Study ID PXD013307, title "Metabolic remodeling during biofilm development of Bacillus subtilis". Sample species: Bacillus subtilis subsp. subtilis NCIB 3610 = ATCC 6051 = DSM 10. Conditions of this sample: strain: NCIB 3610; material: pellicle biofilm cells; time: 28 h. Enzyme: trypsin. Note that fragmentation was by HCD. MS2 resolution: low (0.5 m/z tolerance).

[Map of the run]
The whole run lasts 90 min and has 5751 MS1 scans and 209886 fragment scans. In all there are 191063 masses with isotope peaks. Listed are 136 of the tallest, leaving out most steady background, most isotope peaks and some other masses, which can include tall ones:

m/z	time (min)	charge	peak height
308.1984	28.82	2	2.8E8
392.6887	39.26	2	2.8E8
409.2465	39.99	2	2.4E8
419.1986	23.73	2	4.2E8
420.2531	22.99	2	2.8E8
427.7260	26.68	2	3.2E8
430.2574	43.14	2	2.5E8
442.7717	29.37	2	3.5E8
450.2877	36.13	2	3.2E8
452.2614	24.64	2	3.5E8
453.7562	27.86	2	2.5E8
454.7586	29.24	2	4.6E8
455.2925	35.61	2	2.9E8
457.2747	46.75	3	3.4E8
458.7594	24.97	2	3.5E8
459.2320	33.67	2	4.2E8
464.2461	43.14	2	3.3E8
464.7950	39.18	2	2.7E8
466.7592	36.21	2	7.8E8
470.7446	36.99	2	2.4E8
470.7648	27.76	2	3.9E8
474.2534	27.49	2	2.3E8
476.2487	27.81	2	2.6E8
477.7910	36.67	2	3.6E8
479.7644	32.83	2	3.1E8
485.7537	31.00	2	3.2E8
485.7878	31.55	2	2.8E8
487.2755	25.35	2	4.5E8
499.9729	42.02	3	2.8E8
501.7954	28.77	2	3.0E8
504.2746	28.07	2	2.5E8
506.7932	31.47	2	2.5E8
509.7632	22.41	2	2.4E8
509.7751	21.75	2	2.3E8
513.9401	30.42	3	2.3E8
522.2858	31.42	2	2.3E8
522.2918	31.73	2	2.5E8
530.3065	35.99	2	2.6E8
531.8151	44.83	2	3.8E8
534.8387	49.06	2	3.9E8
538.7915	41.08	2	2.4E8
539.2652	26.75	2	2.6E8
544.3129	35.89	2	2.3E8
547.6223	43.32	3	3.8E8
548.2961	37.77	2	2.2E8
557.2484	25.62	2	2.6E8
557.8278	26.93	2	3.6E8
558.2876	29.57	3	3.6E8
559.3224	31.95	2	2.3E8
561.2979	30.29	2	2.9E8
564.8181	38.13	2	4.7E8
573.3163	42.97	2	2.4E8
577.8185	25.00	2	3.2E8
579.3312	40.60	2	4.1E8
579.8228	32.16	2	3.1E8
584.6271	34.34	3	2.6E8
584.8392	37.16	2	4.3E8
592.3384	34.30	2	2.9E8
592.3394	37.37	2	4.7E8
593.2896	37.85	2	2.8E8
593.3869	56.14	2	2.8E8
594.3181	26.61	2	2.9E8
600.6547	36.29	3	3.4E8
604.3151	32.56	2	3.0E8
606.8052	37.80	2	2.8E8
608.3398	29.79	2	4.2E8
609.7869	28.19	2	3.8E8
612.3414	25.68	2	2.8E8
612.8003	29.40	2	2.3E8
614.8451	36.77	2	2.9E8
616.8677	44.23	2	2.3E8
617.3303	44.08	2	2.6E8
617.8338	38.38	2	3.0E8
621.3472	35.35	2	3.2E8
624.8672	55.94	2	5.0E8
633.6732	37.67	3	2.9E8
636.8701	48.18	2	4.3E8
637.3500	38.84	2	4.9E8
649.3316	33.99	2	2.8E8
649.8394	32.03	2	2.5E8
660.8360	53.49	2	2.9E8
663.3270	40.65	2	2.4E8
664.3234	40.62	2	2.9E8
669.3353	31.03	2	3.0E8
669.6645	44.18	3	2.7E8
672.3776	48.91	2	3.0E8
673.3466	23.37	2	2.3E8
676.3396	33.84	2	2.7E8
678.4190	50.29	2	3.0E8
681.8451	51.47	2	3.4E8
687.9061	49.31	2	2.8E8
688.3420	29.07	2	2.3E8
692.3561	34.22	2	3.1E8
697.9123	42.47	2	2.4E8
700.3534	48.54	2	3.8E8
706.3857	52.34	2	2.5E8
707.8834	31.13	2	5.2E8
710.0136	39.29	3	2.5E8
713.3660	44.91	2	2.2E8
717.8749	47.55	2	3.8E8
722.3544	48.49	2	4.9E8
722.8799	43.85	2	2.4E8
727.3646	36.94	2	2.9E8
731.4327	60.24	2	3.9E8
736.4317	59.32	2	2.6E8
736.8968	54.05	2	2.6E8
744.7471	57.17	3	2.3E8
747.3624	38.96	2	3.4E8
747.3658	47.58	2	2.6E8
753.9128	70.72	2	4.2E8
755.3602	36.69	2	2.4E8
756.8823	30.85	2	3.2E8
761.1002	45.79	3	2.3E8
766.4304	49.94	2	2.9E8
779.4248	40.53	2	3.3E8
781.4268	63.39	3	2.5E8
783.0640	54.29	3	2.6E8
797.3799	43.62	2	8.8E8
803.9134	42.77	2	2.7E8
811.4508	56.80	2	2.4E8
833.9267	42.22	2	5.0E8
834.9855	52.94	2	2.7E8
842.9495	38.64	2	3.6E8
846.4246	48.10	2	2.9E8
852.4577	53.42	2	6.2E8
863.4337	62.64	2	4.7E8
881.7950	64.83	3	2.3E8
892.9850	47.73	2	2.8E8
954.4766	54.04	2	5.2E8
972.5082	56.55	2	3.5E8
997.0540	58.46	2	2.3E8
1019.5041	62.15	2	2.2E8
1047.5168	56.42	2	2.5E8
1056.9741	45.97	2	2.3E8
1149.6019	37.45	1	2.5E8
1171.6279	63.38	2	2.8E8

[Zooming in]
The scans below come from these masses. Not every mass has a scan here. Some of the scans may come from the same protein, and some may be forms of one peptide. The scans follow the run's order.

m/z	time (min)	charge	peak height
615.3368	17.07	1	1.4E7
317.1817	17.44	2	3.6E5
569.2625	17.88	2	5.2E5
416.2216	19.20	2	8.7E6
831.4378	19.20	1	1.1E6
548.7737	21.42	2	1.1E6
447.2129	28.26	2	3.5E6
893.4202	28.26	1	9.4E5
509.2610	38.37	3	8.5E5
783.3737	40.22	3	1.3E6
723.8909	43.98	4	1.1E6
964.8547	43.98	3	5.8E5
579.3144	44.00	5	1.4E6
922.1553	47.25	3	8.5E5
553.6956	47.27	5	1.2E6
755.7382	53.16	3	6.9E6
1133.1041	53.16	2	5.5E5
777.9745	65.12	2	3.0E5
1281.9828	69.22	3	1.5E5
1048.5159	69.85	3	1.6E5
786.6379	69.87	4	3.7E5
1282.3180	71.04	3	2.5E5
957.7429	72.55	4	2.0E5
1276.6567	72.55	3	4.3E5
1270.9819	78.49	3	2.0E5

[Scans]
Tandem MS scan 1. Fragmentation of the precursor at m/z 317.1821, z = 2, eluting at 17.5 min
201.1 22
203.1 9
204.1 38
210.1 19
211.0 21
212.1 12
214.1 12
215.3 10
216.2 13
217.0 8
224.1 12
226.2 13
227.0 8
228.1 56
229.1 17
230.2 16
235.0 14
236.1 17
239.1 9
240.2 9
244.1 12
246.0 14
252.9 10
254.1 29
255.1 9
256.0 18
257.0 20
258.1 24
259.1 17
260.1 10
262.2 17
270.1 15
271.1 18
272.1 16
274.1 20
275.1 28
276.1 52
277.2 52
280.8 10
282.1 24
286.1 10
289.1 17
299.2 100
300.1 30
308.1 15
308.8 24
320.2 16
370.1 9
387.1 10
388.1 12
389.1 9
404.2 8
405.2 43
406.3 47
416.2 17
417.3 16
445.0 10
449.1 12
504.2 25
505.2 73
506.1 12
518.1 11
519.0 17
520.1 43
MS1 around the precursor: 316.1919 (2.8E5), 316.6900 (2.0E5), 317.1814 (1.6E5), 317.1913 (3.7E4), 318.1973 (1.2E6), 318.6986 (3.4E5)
Proposed sequence: no reliable match

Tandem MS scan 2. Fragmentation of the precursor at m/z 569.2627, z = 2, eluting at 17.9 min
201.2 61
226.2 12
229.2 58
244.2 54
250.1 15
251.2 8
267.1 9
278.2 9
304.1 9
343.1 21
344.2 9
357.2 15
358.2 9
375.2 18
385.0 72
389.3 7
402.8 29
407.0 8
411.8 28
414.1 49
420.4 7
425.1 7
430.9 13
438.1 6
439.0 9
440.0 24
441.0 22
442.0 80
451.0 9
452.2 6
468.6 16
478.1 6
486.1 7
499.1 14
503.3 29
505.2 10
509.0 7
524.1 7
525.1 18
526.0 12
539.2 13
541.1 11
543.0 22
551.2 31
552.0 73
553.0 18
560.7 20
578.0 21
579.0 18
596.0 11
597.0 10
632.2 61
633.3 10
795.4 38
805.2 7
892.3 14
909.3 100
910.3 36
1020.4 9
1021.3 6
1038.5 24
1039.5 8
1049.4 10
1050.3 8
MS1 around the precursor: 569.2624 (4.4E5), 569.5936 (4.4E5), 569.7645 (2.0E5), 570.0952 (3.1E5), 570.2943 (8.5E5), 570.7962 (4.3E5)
Proposed sequence: VENYEQAER, secure, 99%
Protein: Glutamate-1-semialdehyde 2,1-aminomutase 2 (gsaB, P71084)
Labelled peaks: y2 304.1; y3 375.2; y4 503.3; y5 632.2; y6 795.4; y7 909.3; y8 1038.5; b2 229.2; b3 343.1; y3-H2O 357.2; y6-H2O++ 389.3; y8-H2O 1020.4; a2 201.2; y5 isotope 633.3; y7 isotope 910.3; y8 isotope 1039.5

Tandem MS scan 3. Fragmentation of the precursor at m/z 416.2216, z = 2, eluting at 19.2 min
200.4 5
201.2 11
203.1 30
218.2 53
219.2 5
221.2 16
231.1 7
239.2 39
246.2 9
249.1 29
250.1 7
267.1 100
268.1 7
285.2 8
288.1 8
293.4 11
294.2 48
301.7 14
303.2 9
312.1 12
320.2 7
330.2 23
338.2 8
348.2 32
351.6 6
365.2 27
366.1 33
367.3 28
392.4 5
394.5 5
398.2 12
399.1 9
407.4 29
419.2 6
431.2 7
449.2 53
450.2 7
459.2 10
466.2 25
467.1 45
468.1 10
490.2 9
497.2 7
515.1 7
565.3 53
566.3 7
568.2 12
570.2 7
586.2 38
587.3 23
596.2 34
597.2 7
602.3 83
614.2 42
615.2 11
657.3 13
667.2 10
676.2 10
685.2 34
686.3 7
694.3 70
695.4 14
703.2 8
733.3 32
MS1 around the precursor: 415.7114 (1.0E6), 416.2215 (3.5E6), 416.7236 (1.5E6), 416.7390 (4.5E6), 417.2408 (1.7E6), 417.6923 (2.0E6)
Proposed sequence: HEVTFAK, secure, 99%
Protein: Glutamate-1-semialdehyde 2,1-aminomutase 2 (gsaB, P71084)
Labelled peaks: y2 218.2; y3 365.2; y4 466.2; y5 565.3; y6 694.3; b2 267.1; b3 366.1; b4 467.1; b5 614.2; b6 685.2; b2-H2O 249.1; b5-H2O 596.2; b6-H2O 667.2; a2 239.2; a3 338.2; a6 657.3; b4-H2O or y4-NH3 449.2; parent-H2O++ 407.4; b4 isotope 468.1; y5 isotope 566.3; b5-H2O isotope 597.2; b5 isotope 615.2; b6 isotope 686.3; y6 isotope 695.4

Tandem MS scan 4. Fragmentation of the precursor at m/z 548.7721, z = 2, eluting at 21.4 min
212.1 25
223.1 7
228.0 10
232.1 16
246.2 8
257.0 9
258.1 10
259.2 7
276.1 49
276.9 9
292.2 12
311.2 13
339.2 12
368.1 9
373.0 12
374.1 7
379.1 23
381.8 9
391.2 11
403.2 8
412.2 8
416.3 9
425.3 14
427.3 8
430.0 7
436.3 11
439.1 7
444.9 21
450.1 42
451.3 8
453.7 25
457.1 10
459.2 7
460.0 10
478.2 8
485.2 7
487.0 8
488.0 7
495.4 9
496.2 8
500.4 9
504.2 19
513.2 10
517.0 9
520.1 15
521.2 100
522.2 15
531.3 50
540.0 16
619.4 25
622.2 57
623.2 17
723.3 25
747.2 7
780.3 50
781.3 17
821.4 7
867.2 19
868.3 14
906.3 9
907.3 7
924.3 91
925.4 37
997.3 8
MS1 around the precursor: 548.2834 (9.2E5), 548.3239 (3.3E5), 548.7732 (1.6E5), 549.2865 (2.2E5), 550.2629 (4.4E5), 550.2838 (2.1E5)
Proposed sequence: ATGSGTTAAFGR, secure, 99%
Protein: Putative niacin/nicotinamide transporter NiaP (niaP, O34691)
Labelled peaks: y2 232.1; y3 379.1; y4 450.1; y5 521.2; y6 622.2; y7 723.3; y8 780.3; y9 867.2; y10 924.3; y11++ 513.2; b5 374.1; y10-H2O 906.3; b6-H2O 457.1; y5-NH3 or y11-H2O++ 504.2; y4 isotope 451.3; y5 isotope 522.2; y6 isotope 623.2; y8 isotope 781.3; y10 isotope 925.4

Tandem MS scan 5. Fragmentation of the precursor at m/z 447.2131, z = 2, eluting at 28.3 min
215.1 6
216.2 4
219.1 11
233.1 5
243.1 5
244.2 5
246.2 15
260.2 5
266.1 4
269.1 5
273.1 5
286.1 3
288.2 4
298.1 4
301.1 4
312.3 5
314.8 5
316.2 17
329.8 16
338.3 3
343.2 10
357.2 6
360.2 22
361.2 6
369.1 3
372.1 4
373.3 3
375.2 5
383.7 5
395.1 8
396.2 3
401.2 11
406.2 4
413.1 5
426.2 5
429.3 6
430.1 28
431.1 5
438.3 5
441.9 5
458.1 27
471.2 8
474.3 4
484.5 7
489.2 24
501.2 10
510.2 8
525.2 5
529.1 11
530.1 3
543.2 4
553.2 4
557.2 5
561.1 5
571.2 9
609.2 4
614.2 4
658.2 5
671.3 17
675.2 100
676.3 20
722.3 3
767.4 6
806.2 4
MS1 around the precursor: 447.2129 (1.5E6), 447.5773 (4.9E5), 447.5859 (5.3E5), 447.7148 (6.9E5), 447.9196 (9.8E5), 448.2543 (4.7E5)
Proposed sequence: SMWENVK, probable, 85%
Protein: Putative niacin/nicotinamide transporter NiaP (niaP, O34691)
Labelled peaks: y2 246.2; y3 360.2; y4 489.2; y5 675.2; b2 219.1; y3-NH3 343.2; y4-H2O 471.2; y3 isotope 361.2; y5 isotope 676.3

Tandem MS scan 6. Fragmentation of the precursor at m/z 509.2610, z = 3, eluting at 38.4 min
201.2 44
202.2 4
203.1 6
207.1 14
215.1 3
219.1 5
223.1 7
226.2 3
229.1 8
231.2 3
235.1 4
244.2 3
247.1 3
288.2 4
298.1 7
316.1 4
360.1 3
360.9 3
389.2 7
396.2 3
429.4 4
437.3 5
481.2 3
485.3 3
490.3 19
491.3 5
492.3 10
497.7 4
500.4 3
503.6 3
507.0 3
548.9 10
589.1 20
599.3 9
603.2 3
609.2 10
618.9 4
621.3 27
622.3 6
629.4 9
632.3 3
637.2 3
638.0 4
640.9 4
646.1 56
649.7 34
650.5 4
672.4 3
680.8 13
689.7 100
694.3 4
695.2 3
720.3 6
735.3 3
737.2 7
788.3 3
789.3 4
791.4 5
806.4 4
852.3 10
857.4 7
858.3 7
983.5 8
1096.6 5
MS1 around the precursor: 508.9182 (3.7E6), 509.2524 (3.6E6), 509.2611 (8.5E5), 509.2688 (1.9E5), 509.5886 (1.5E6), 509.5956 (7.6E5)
Proposed sequence: FVNSGTEAVMTTIR, secure, 99%
Protein: Glutamate-1-semialdehyde 2,1-aminomutase 2 (gsaB, P71084)
Labelled peaks: y2 288.2; y3 389.2; y4 490.3; y5 621.3; y6 720.3; y7 791.4; y7++ 396.2; y13++ 689.7; b2 247.1; b7 735.3; b8 806.4; y13-H2O++ 680.8; b2-H2O 229.1; b6-NH3 589.1; a2 219.1; y4 isotope 491.3; y5 isotope 622.3

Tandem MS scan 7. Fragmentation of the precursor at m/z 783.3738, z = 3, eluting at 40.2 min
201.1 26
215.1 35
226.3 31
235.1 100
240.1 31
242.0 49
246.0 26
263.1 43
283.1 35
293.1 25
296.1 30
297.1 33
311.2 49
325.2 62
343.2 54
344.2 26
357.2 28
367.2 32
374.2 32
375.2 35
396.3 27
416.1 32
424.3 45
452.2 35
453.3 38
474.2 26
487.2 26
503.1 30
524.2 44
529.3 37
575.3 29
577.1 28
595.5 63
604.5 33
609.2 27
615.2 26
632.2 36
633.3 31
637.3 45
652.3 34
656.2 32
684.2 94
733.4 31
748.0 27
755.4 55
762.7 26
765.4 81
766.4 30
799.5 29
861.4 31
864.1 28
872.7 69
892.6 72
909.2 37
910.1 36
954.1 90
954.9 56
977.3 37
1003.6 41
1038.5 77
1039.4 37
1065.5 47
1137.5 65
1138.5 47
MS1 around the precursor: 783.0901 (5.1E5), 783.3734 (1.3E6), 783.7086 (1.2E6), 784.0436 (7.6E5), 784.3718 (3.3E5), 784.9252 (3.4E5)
Relative to scan 2, the neutral mass is about 1210.59 Da heavier. Recurring here: scan 2's y3, y4, y5, y7 and y8.
Proposed sequence: GALTVYFSDEKVENYEQAER, secure, 99%
Protein: Glutamate-1-semialdehyde 2,1-aminomutase 2 (gsaB, P71084)
Labelled peaks: y3 375.2; y4 503.1; y5 632.2; y7 909.2; y8 1038.5; y9 1137.5; y12++ 755.4; y14++ 872.7; y15++ 954.1; y16++ 1003.6; b3 242.0; b4 343.2; b12++ 656.2; y3-H2O 357.2; y5-NH3 615.2; y8 isotope 1039.4; y9 isotope 1138.5

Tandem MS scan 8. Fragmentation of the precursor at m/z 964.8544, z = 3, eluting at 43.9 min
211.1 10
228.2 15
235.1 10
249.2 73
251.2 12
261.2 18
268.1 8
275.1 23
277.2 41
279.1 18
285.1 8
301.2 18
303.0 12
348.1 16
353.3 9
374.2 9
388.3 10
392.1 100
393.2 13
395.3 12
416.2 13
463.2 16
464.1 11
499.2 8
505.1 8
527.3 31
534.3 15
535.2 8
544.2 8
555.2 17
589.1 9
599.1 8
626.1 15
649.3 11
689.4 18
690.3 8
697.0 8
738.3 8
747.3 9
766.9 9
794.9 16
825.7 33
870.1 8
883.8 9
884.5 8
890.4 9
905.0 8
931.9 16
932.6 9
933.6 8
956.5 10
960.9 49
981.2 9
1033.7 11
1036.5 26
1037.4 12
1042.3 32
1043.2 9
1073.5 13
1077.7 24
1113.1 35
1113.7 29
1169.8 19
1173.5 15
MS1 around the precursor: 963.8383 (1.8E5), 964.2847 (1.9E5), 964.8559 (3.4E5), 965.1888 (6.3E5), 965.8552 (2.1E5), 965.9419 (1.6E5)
Proposed sequence: YIDYLAAYGPIITGHAHPHITEAIKK, secure, 99%
Protein: Glutamate-1-semialdehyde 2,1-aminomutase 2 (gsaB, P71084)
Labelled peaks: y2 275.1; y3 388.3; y6 689.4; y9 1036.5; y10 1173.5; y17++ 931.9; y18++ 960.9; y19++ 1042.3; y20++ 1077.7; y21++ 1113.1; y22++ 1169.8; b2 277.2; b3 392.1; b4 555.2; b14-H2O++ 747.3; a2 249.2; b3 isotope 393.2; y6 isotope 690.3; y9 isotope 1037.4

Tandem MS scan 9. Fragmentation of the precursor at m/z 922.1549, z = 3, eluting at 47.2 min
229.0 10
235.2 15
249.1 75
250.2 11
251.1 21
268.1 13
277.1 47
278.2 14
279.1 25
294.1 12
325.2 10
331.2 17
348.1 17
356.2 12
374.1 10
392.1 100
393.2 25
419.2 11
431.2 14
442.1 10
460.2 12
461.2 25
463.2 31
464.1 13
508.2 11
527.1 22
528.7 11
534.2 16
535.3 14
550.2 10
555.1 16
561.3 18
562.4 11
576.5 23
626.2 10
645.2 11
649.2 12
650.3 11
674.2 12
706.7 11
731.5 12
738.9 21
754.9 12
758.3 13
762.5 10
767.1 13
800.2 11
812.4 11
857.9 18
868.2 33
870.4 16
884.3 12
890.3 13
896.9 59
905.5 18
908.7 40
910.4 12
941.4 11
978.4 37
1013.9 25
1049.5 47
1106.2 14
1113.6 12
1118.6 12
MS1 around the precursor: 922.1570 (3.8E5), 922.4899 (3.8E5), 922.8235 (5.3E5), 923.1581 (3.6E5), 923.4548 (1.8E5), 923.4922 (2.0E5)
Relative to scan 8, the neutral mass is about 128.10 Da lighter. Recurring here: that scan's b2, b3 and b4. Moved by the same mass, divided by the ion's charge: scan 8's y6 to 561.3 (y5 here), y9 to 908.7 (y8 here), y17++ to 868.2 (y16++ here), y18++ to 896.9 (y17++ here), y19++ to 978.4 (y18++ here).
Proposed sequence: YIDYLAAYGPIITGHAHPHITEAIK, secure, 99%
Protein: Glutamate-1-semialdehyde 2,1-aminomutase 2 (gsaB, P71084)
Labelled peaks: y3 331.2; y4 460.2; y5 561.3; y6 674.2; y8 908.7; y13++ 706.7; y16++ 868.2; y17++ 896.9; y18++ 978.4; y20++ 1049.5; b2 277.1; b3 392.1; b4 555.1; b3-H2O 374.1; a2 249.1; b3 isotope 393.2

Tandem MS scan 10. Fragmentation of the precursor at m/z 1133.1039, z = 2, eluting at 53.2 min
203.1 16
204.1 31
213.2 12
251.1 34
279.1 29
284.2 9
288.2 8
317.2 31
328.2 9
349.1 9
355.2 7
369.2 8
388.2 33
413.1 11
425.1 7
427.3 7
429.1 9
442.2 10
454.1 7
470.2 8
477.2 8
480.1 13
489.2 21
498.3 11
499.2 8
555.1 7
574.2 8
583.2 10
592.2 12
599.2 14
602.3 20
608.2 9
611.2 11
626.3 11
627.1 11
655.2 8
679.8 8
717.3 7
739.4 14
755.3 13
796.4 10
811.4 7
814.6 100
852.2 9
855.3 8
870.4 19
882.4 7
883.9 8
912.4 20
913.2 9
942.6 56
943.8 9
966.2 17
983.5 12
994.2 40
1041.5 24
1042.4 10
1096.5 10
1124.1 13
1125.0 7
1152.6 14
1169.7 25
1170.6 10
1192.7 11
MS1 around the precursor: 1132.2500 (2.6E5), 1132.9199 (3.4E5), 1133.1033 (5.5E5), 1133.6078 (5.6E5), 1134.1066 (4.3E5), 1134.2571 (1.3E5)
Proposed sequence: FMYGGAQDLLQVKPDLTALGK, secure, 99%
Protein: Glutamate-1-semialdehyde 2,1-aminomutase 2 (gsaB, P71084)
Labelled peaks: y2 204.1; y3 317.2; y4 388.2; y5 489.2; y6 602.3; y7 717.3; y8 814.6; y9 942.6; y10 1041.5; y11 1169.7; y16++ 855.3; y18++ 912.4; y19++ 994.2; b2 279.1; b3 442.2; b4 499.2; b6 627.1; b7 755.3; b8 870.4; b9 983.5; b10 1096.5; y11-NH3 1152.6; b3-NH3 425.1; b8-H2O 852.2; a2 251.1; a6 599.2; parent-H2O++ 1124.1; y9 isotope 943.8; y10 isotope 1042.4; y11 isotope 1170.6

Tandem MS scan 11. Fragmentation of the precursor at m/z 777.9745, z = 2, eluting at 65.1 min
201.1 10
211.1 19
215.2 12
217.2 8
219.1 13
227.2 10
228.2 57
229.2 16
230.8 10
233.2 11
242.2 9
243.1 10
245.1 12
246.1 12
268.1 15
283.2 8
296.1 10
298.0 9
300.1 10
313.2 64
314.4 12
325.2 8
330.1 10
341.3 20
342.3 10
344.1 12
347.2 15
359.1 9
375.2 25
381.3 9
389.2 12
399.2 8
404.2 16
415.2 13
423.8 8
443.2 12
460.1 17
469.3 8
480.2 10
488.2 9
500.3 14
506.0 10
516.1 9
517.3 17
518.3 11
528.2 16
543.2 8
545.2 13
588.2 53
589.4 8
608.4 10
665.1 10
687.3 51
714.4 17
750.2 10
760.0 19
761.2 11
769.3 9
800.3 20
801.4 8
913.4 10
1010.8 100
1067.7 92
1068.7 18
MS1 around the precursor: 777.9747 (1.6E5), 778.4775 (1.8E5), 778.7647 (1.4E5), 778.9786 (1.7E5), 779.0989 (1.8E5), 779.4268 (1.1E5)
Proposed sequence: IGGIFGPLLVGTLAAR, secure, 99%
Protein: Putative niacin/nicotinamide transporter NiaP (niaP, O34691)
Labelled peaks: y6 588.2; y7 687.3; y8 800.3; y9 913.4; y10 1010.8; y10++ 506.0; y11 1067.7; b3 228.2; b4 341.3; b5 488.2; b6 545.2; y3-NH3 300.1; a4 313.2; a6 517.3; parent-H2O++ 769.3; y6 isotope 589.4; y8 isotope 801.4; y11 isotope 1068.7

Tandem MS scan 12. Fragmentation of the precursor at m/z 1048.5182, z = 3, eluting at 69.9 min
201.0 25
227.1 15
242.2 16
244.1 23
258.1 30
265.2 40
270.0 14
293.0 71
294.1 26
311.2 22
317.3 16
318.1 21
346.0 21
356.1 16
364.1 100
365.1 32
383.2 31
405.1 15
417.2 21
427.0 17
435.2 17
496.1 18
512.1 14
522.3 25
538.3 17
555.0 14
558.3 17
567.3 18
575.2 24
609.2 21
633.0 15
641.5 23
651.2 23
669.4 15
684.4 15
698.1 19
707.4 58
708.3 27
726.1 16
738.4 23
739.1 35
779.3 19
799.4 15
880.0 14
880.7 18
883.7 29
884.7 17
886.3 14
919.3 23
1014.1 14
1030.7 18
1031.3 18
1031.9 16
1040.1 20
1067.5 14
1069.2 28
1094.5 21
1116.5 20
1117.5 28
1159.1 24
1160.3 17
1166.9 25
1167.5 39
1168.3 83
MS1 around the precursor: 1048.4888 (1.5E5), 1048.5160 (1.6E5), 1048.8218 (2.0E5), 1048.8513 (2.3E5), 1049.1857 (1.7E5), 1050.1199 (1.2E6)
Proposed sequence: YEAWFITTAHTEQDIKDTLTAVEDAFK, secure, 99%
Protein: Glutamate-1-semialdehyde 2,1-aminomutase 2 (gsaB, P71084)
Labelled peaks: y2 294.1; y5 609.2; y6 708.3; y7 779.3; y10 1094.5; y20++ 1117.5; y21++ 1167.5; b2 293.0; b3 364.1; a2 265.2; y13++ or b12++ 726.1

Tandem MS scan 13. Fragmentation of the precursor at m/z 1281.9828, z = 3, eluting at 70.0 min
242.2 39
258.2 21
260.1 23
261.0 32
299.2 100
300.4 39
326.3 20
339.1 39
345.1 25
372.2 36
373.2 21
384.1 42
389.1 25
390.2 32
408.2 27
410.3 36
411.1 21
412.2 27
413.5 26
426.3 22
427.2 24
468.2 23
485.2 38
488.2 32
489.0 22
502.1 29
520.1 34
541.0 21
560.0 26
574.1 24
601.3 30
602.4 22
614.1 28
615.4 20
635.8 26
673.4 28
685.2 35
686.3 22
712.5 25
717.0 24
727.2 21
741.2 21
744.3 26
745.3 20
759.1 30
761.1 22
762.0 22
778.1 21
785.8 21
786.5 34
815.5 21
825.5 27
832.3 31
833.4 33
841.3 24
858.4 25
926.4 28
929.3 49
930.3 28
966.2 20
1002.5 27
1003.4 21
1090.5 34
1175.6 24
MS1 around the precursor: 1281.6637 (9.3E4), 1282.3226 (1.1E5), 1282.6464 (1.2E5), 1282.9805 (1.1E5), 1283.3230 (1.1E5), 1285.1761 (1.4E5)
Proposed sequence: QEIMEQVAPLGPAYQAGTM[Oxidation]AGNPASILSGIAC[Carbamidomethyl]LEVLK, probable, 90%
Protein: Glutamate-1-semialdehyde 2,1-aminomutase 2 (gsaB, P71084)
Labelled peaks: y2 260.1; y4 488.2; y5 601.3; y7 832.3; y9 1002.5; y15++ 785.8; b4 502.1; b6 759.1; b8 929.3; b5-NH3 614.1; b6-H2O 741.2; b7-NH3 841.3; b8 isotope 930.3; y9 isotope 1003.4

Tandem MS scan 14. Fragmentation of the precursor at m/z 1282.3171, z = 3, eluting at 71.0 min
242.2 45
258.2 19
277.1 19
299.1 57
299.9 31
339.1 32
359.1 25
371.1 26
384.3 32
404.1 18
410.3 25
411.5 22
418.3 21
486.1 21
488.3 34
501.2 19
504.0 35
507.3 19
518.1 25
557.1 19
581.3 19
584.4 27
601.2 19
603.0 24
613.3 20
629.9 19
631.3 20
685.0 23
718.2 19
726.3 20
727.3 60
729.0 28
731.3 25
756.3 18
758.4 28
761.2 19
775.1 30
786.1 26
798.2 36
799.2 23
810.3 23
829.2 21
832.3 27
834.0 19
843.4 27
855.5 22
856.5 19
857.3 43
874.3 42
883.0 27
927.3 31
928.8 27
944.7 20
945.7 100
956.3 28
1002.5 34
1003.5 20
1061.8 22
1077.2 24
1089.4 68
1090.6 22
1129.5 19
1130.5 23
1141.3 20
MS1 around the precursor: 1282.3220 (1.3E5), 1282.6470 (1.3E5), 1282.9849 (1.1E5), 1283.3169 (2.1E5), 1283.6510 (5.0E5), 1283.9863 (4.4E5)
Proposed sequence: QEIM[Oxidation]EQVAPLGPAYQAGTMAGNPASILSGIAC[Carbamidomethyl]LEVLK as its M+1 isotope, favoured, 65%; QEIM[Oxidation]EQVAPLGPAYQAGTMAGN[Deamidated]PASILSGIAC[Carbamidomethyl]LEVLK, outside chance, 20%
The extra dalton could be deamidation or an isotope peak.
Protein: Glutamate-1-semialdehyde 2,1-aminomutase 2 (gsaB, P71084)
Labelled peaks, taking the likeliest candidate: y3 359.1; y4 488.3; y5 601.2; y6 761.2; y7 832.3; y8 945.7; y9 1002.5; y10 1089.4; y15++ 786.1; b2 258.2; b3 371.1; b4 518.1; b6 775.1; b7 874.3; y2-H2O 242.2; b4-NH3 501.2; b7-NH3 857.3; y9 isotope 1003.5; y10 isotope 1090.6

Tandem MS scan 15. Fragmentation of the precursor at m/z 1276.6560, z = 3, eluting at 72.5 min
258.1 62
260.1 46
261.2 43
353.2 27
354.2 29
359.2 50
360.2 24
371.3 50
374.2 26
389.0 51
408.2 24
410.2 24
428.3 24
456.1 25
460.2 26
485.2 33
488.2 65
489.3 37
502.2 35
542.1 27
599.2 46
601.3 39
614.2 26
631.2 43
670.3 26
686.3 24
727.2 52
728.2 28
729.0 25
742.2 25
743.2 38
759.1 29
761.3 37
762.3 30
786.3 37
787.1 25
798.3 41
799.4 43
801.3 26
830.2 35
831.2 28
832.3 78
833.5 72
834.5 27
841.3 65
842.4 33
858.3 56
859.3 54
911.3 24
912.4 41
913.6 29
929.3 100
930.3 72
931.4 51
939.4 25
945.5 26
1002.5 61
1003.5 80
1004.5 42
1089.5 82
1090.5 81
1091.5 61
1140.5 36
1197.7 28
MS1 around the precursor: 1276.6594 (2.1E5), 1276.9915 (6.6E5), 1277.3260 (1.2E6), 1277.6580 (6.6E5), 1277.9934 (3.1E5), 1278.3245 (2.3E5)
Compared with scan 13, this peptide measures about 15.98 Da lighter. The peaks in common include that scan's b4, b6, b8, y2, y4, y5, y7 and y9.
Proposed sequence: QEIMEQVAPLGPAYQAGTMAGNPASILSGIAC[Carbamidomethyl]LEVLK, probable, 90%
Protein: Glutamate-1-semialdehyde 2,1-aminomutase 2 (gsaB, P71084)
Labelled peaks: y2 260.1; y3 359.2; y4 488.2; y5 601.3; y6 761.3; y7 832.3; y8 945.5; y9 1002.5; y10 1089.5; b2 258.1; b4 502.2; b5 631.2; b6 759.1; b7 858.3; b8 929.3; b3-H2O 353.2; b3-NH3 354.2; b5-NH3 614.2; b6-NH3 742.2; b8-H2O 911.3; b8 isotope 930.3

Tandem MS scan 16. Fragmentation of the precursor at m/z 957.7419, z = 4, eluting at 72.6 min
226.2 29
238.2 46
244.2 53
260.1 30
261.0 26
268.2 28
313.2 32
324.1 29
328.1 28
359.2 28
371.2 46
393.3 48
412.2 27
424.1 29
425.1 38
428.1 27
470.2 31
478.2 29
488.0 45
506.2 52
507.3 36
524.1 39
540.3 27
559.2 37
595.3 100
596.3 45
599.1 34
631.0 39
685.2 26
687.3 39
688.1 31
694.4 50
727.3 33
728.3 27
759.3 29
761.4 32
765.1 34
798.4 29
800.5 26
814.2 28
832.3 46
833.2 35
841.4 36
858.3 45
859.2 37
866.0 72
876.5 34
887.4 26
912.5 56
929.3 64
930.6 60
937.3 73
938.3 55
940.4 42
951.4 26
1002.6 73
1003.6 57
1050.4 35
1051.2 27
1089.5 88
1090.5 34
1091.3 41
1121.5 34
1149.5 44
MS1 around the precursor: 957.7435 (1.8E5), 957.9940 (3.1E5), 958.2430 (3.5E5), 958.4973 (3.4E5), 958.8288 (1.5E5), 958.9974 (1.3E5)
The same neutral mass as scan 15, in a different charge state and at about the same time. The peaks in common include that scan's b8, y2, y3, y4, y6, y7, y9 and y10.
Proposed sequence: QEIMEQVAPLGPAYQAGTMAGNPASILSGIAC[Carbamidomethyl]LEVLK, probable, 90%
Protein: Glutamate-1-semialdehyde 2,1-aminomutase 2 (gsaB, P71084)
Labelled peaks: y2 260.1; y3 359.2; y4 488.0; y6 761.4; y7 832.3; y9 1002.6; y10 1089.5; b3 371.2; b5 631.0; b6 759.3; b7 858.3; b8 929.3; y7-H2O 814.2; y9 isotope 1003.6; y10 isotope 1090.5

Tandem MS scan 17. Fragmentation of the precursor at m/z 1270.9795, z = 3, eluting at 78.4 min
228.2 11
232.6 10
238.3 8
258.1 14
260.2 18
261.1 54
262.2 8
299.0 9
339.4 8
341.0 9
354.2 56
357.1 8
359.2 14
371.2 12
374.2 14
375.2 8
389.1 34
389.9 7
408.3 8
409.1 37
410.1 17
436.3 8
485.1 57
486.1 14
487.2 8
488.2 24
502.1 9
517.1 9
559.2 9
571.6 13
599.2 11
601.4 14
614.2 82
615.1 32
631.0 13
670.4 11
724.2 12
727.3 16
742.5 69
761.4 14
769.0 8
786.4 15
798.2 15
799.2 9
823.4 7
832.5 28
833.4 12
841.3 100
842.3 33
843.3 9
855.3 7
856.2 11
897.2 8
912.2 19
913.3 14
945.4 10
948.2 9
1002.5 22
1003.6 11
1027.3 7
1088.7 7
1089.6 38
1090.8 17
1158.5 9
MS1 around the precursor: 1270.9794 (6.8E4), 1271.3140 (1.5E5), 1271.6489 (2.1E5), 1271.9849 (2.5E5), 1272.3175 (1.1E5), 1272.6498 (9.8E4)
Compared with scan 16, the neutral mass is about 17.02 Da lighter. The peaks in common include that scan's y2, y3, y4, y6, y7, y9 and y10. Shifted by that mass: scan 16's b3 to 354.2, b5 to 614.2, b7 to 841.3, b8 to 912.2.
Proposed sequence: [Gln->pyro-Glu]-QEIMEQVAPLGPAYQAGTMAGNPASILSGIAC[Carbamidomethyl]LEVLK, probable, 90%
Protein: Glutamate-1-semialdehyde 2,1-aminomutase 2 (gsaB, P71084)
Labelled peaks: y2 260.2; y3 359.2; y4 488.2; y5 601.4; y6 761.4; y7 832.5; y8 945.4; y9 1002.5; y10 1089.6; b3 354.2; b4 485.1; b5 614.2; b7 841.3; b8 912.2; b16++ 855.3; b6-H2O 724.2; b7-H2O 823.4; b4 isotope 486.1; b5 isotope 615.1; y7 isotope 833.4; b7 isotope 842.3; b8 isotope 913.3; y9 isotope 1003.6

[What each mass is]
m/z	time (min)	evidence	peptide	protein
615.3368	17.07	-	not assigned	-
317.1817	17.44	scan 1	not assigned	-
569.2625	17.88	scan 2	VENYEQAER	gsaB
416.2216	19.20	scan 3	HEVTFAK	gsaB
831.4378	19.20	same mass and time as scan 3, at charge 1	HEVTFAK	gsaB
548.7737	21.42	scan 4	ATGSGTTAAFGR	niaP
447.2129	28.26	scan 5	SMWENVK	niaP
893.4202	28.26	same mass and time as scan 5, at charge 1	SMWENVK	niaP
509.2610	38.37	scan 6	FVNSGTEAVMTTIR	gsaB
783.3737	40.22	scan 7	GALTVYFSDEKVENYEQAER	gsaB
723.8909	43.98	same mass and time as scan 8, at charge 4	YIDYLAAYGPIITGHAHPHITEAIKK	gsaB
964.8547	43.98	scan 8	YIDYLAAYGPIITGHAHPHITEAIKK	gsaB
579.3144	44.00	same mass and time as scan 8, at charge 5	YIDYLAAYGPIITGHAHPHITEAIKK	gsaB
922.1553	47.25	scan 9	YIDYLAAYGPIITGHAHPHITEAIK	gsaB
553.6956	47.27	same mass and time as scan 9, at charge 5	YIDYLAAYGPIITGHAHPHITEAIK	gsaB
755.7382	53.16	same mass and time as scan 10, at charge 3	FMYGGAQDLLQVKPDLTALGK	gsaB
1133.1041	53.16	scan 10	FMYGGAQDLLQVKPDLTALGK	gsaB
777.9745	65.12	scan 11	IGGIFGPLLVGTLAAR	niaP
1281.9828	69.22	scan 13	QEIMEQVAPLGPAYQAGTM[Oxidation]AGNPASILSGIAC[Carbamidomethyl]LEVLK	gsaB
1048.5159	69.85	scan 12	YEAWFITTAHTEQDIKDTLTAVEDAFK	gsaB
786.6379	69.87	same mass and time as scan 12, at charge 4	YEAWFITTAHTEQDIKDTLTAVEDAFK	gsaB
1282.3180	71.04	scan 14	QEIM[Oxidation]EQVAPLGPAYQAGTMAGNPASILSGIAC[Carbamidomethyl]LEVLK as its M+1 isotope (uncertain)	gsaB
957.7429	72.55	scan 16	QEIMEQVAPLGPAYQAGTMAGNPASILSGIAC[Carbamidomethyl]LEVLK	gsaB
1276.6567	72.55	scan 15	QEIMEQVAPLGPAYQAGTMAGNPASILSGIAC[Carbamidomethyl]LEVLK	gsaB
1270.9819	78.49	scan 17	[Gln->pyro-Glu]-QEIMEQVAPLGPAYQAGTMAGNPASILSGIAC[Carbamidomethyl]LEVLK	gsaB

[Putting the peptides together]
- Scans 2, 3, 6, 7, 8, 9, 10, 12, 13, 14, 15, 16 and 17: 9 peptides of Glutamate-1-semialdehyde 2,1-aminomutase 2 (gsaB, P71084). These scans cover residues 54-79, 93-99, 113-126, 247-267, 282-318, 355-374 and 399-425 of its 429 residues.
- Scans 4, 5 and 11: 3 peptides of Putative niacin/nicotinamide transporter NiaP (niaP, O34691). These scans cover residues 200-206 and 338-365 of its 400 residues.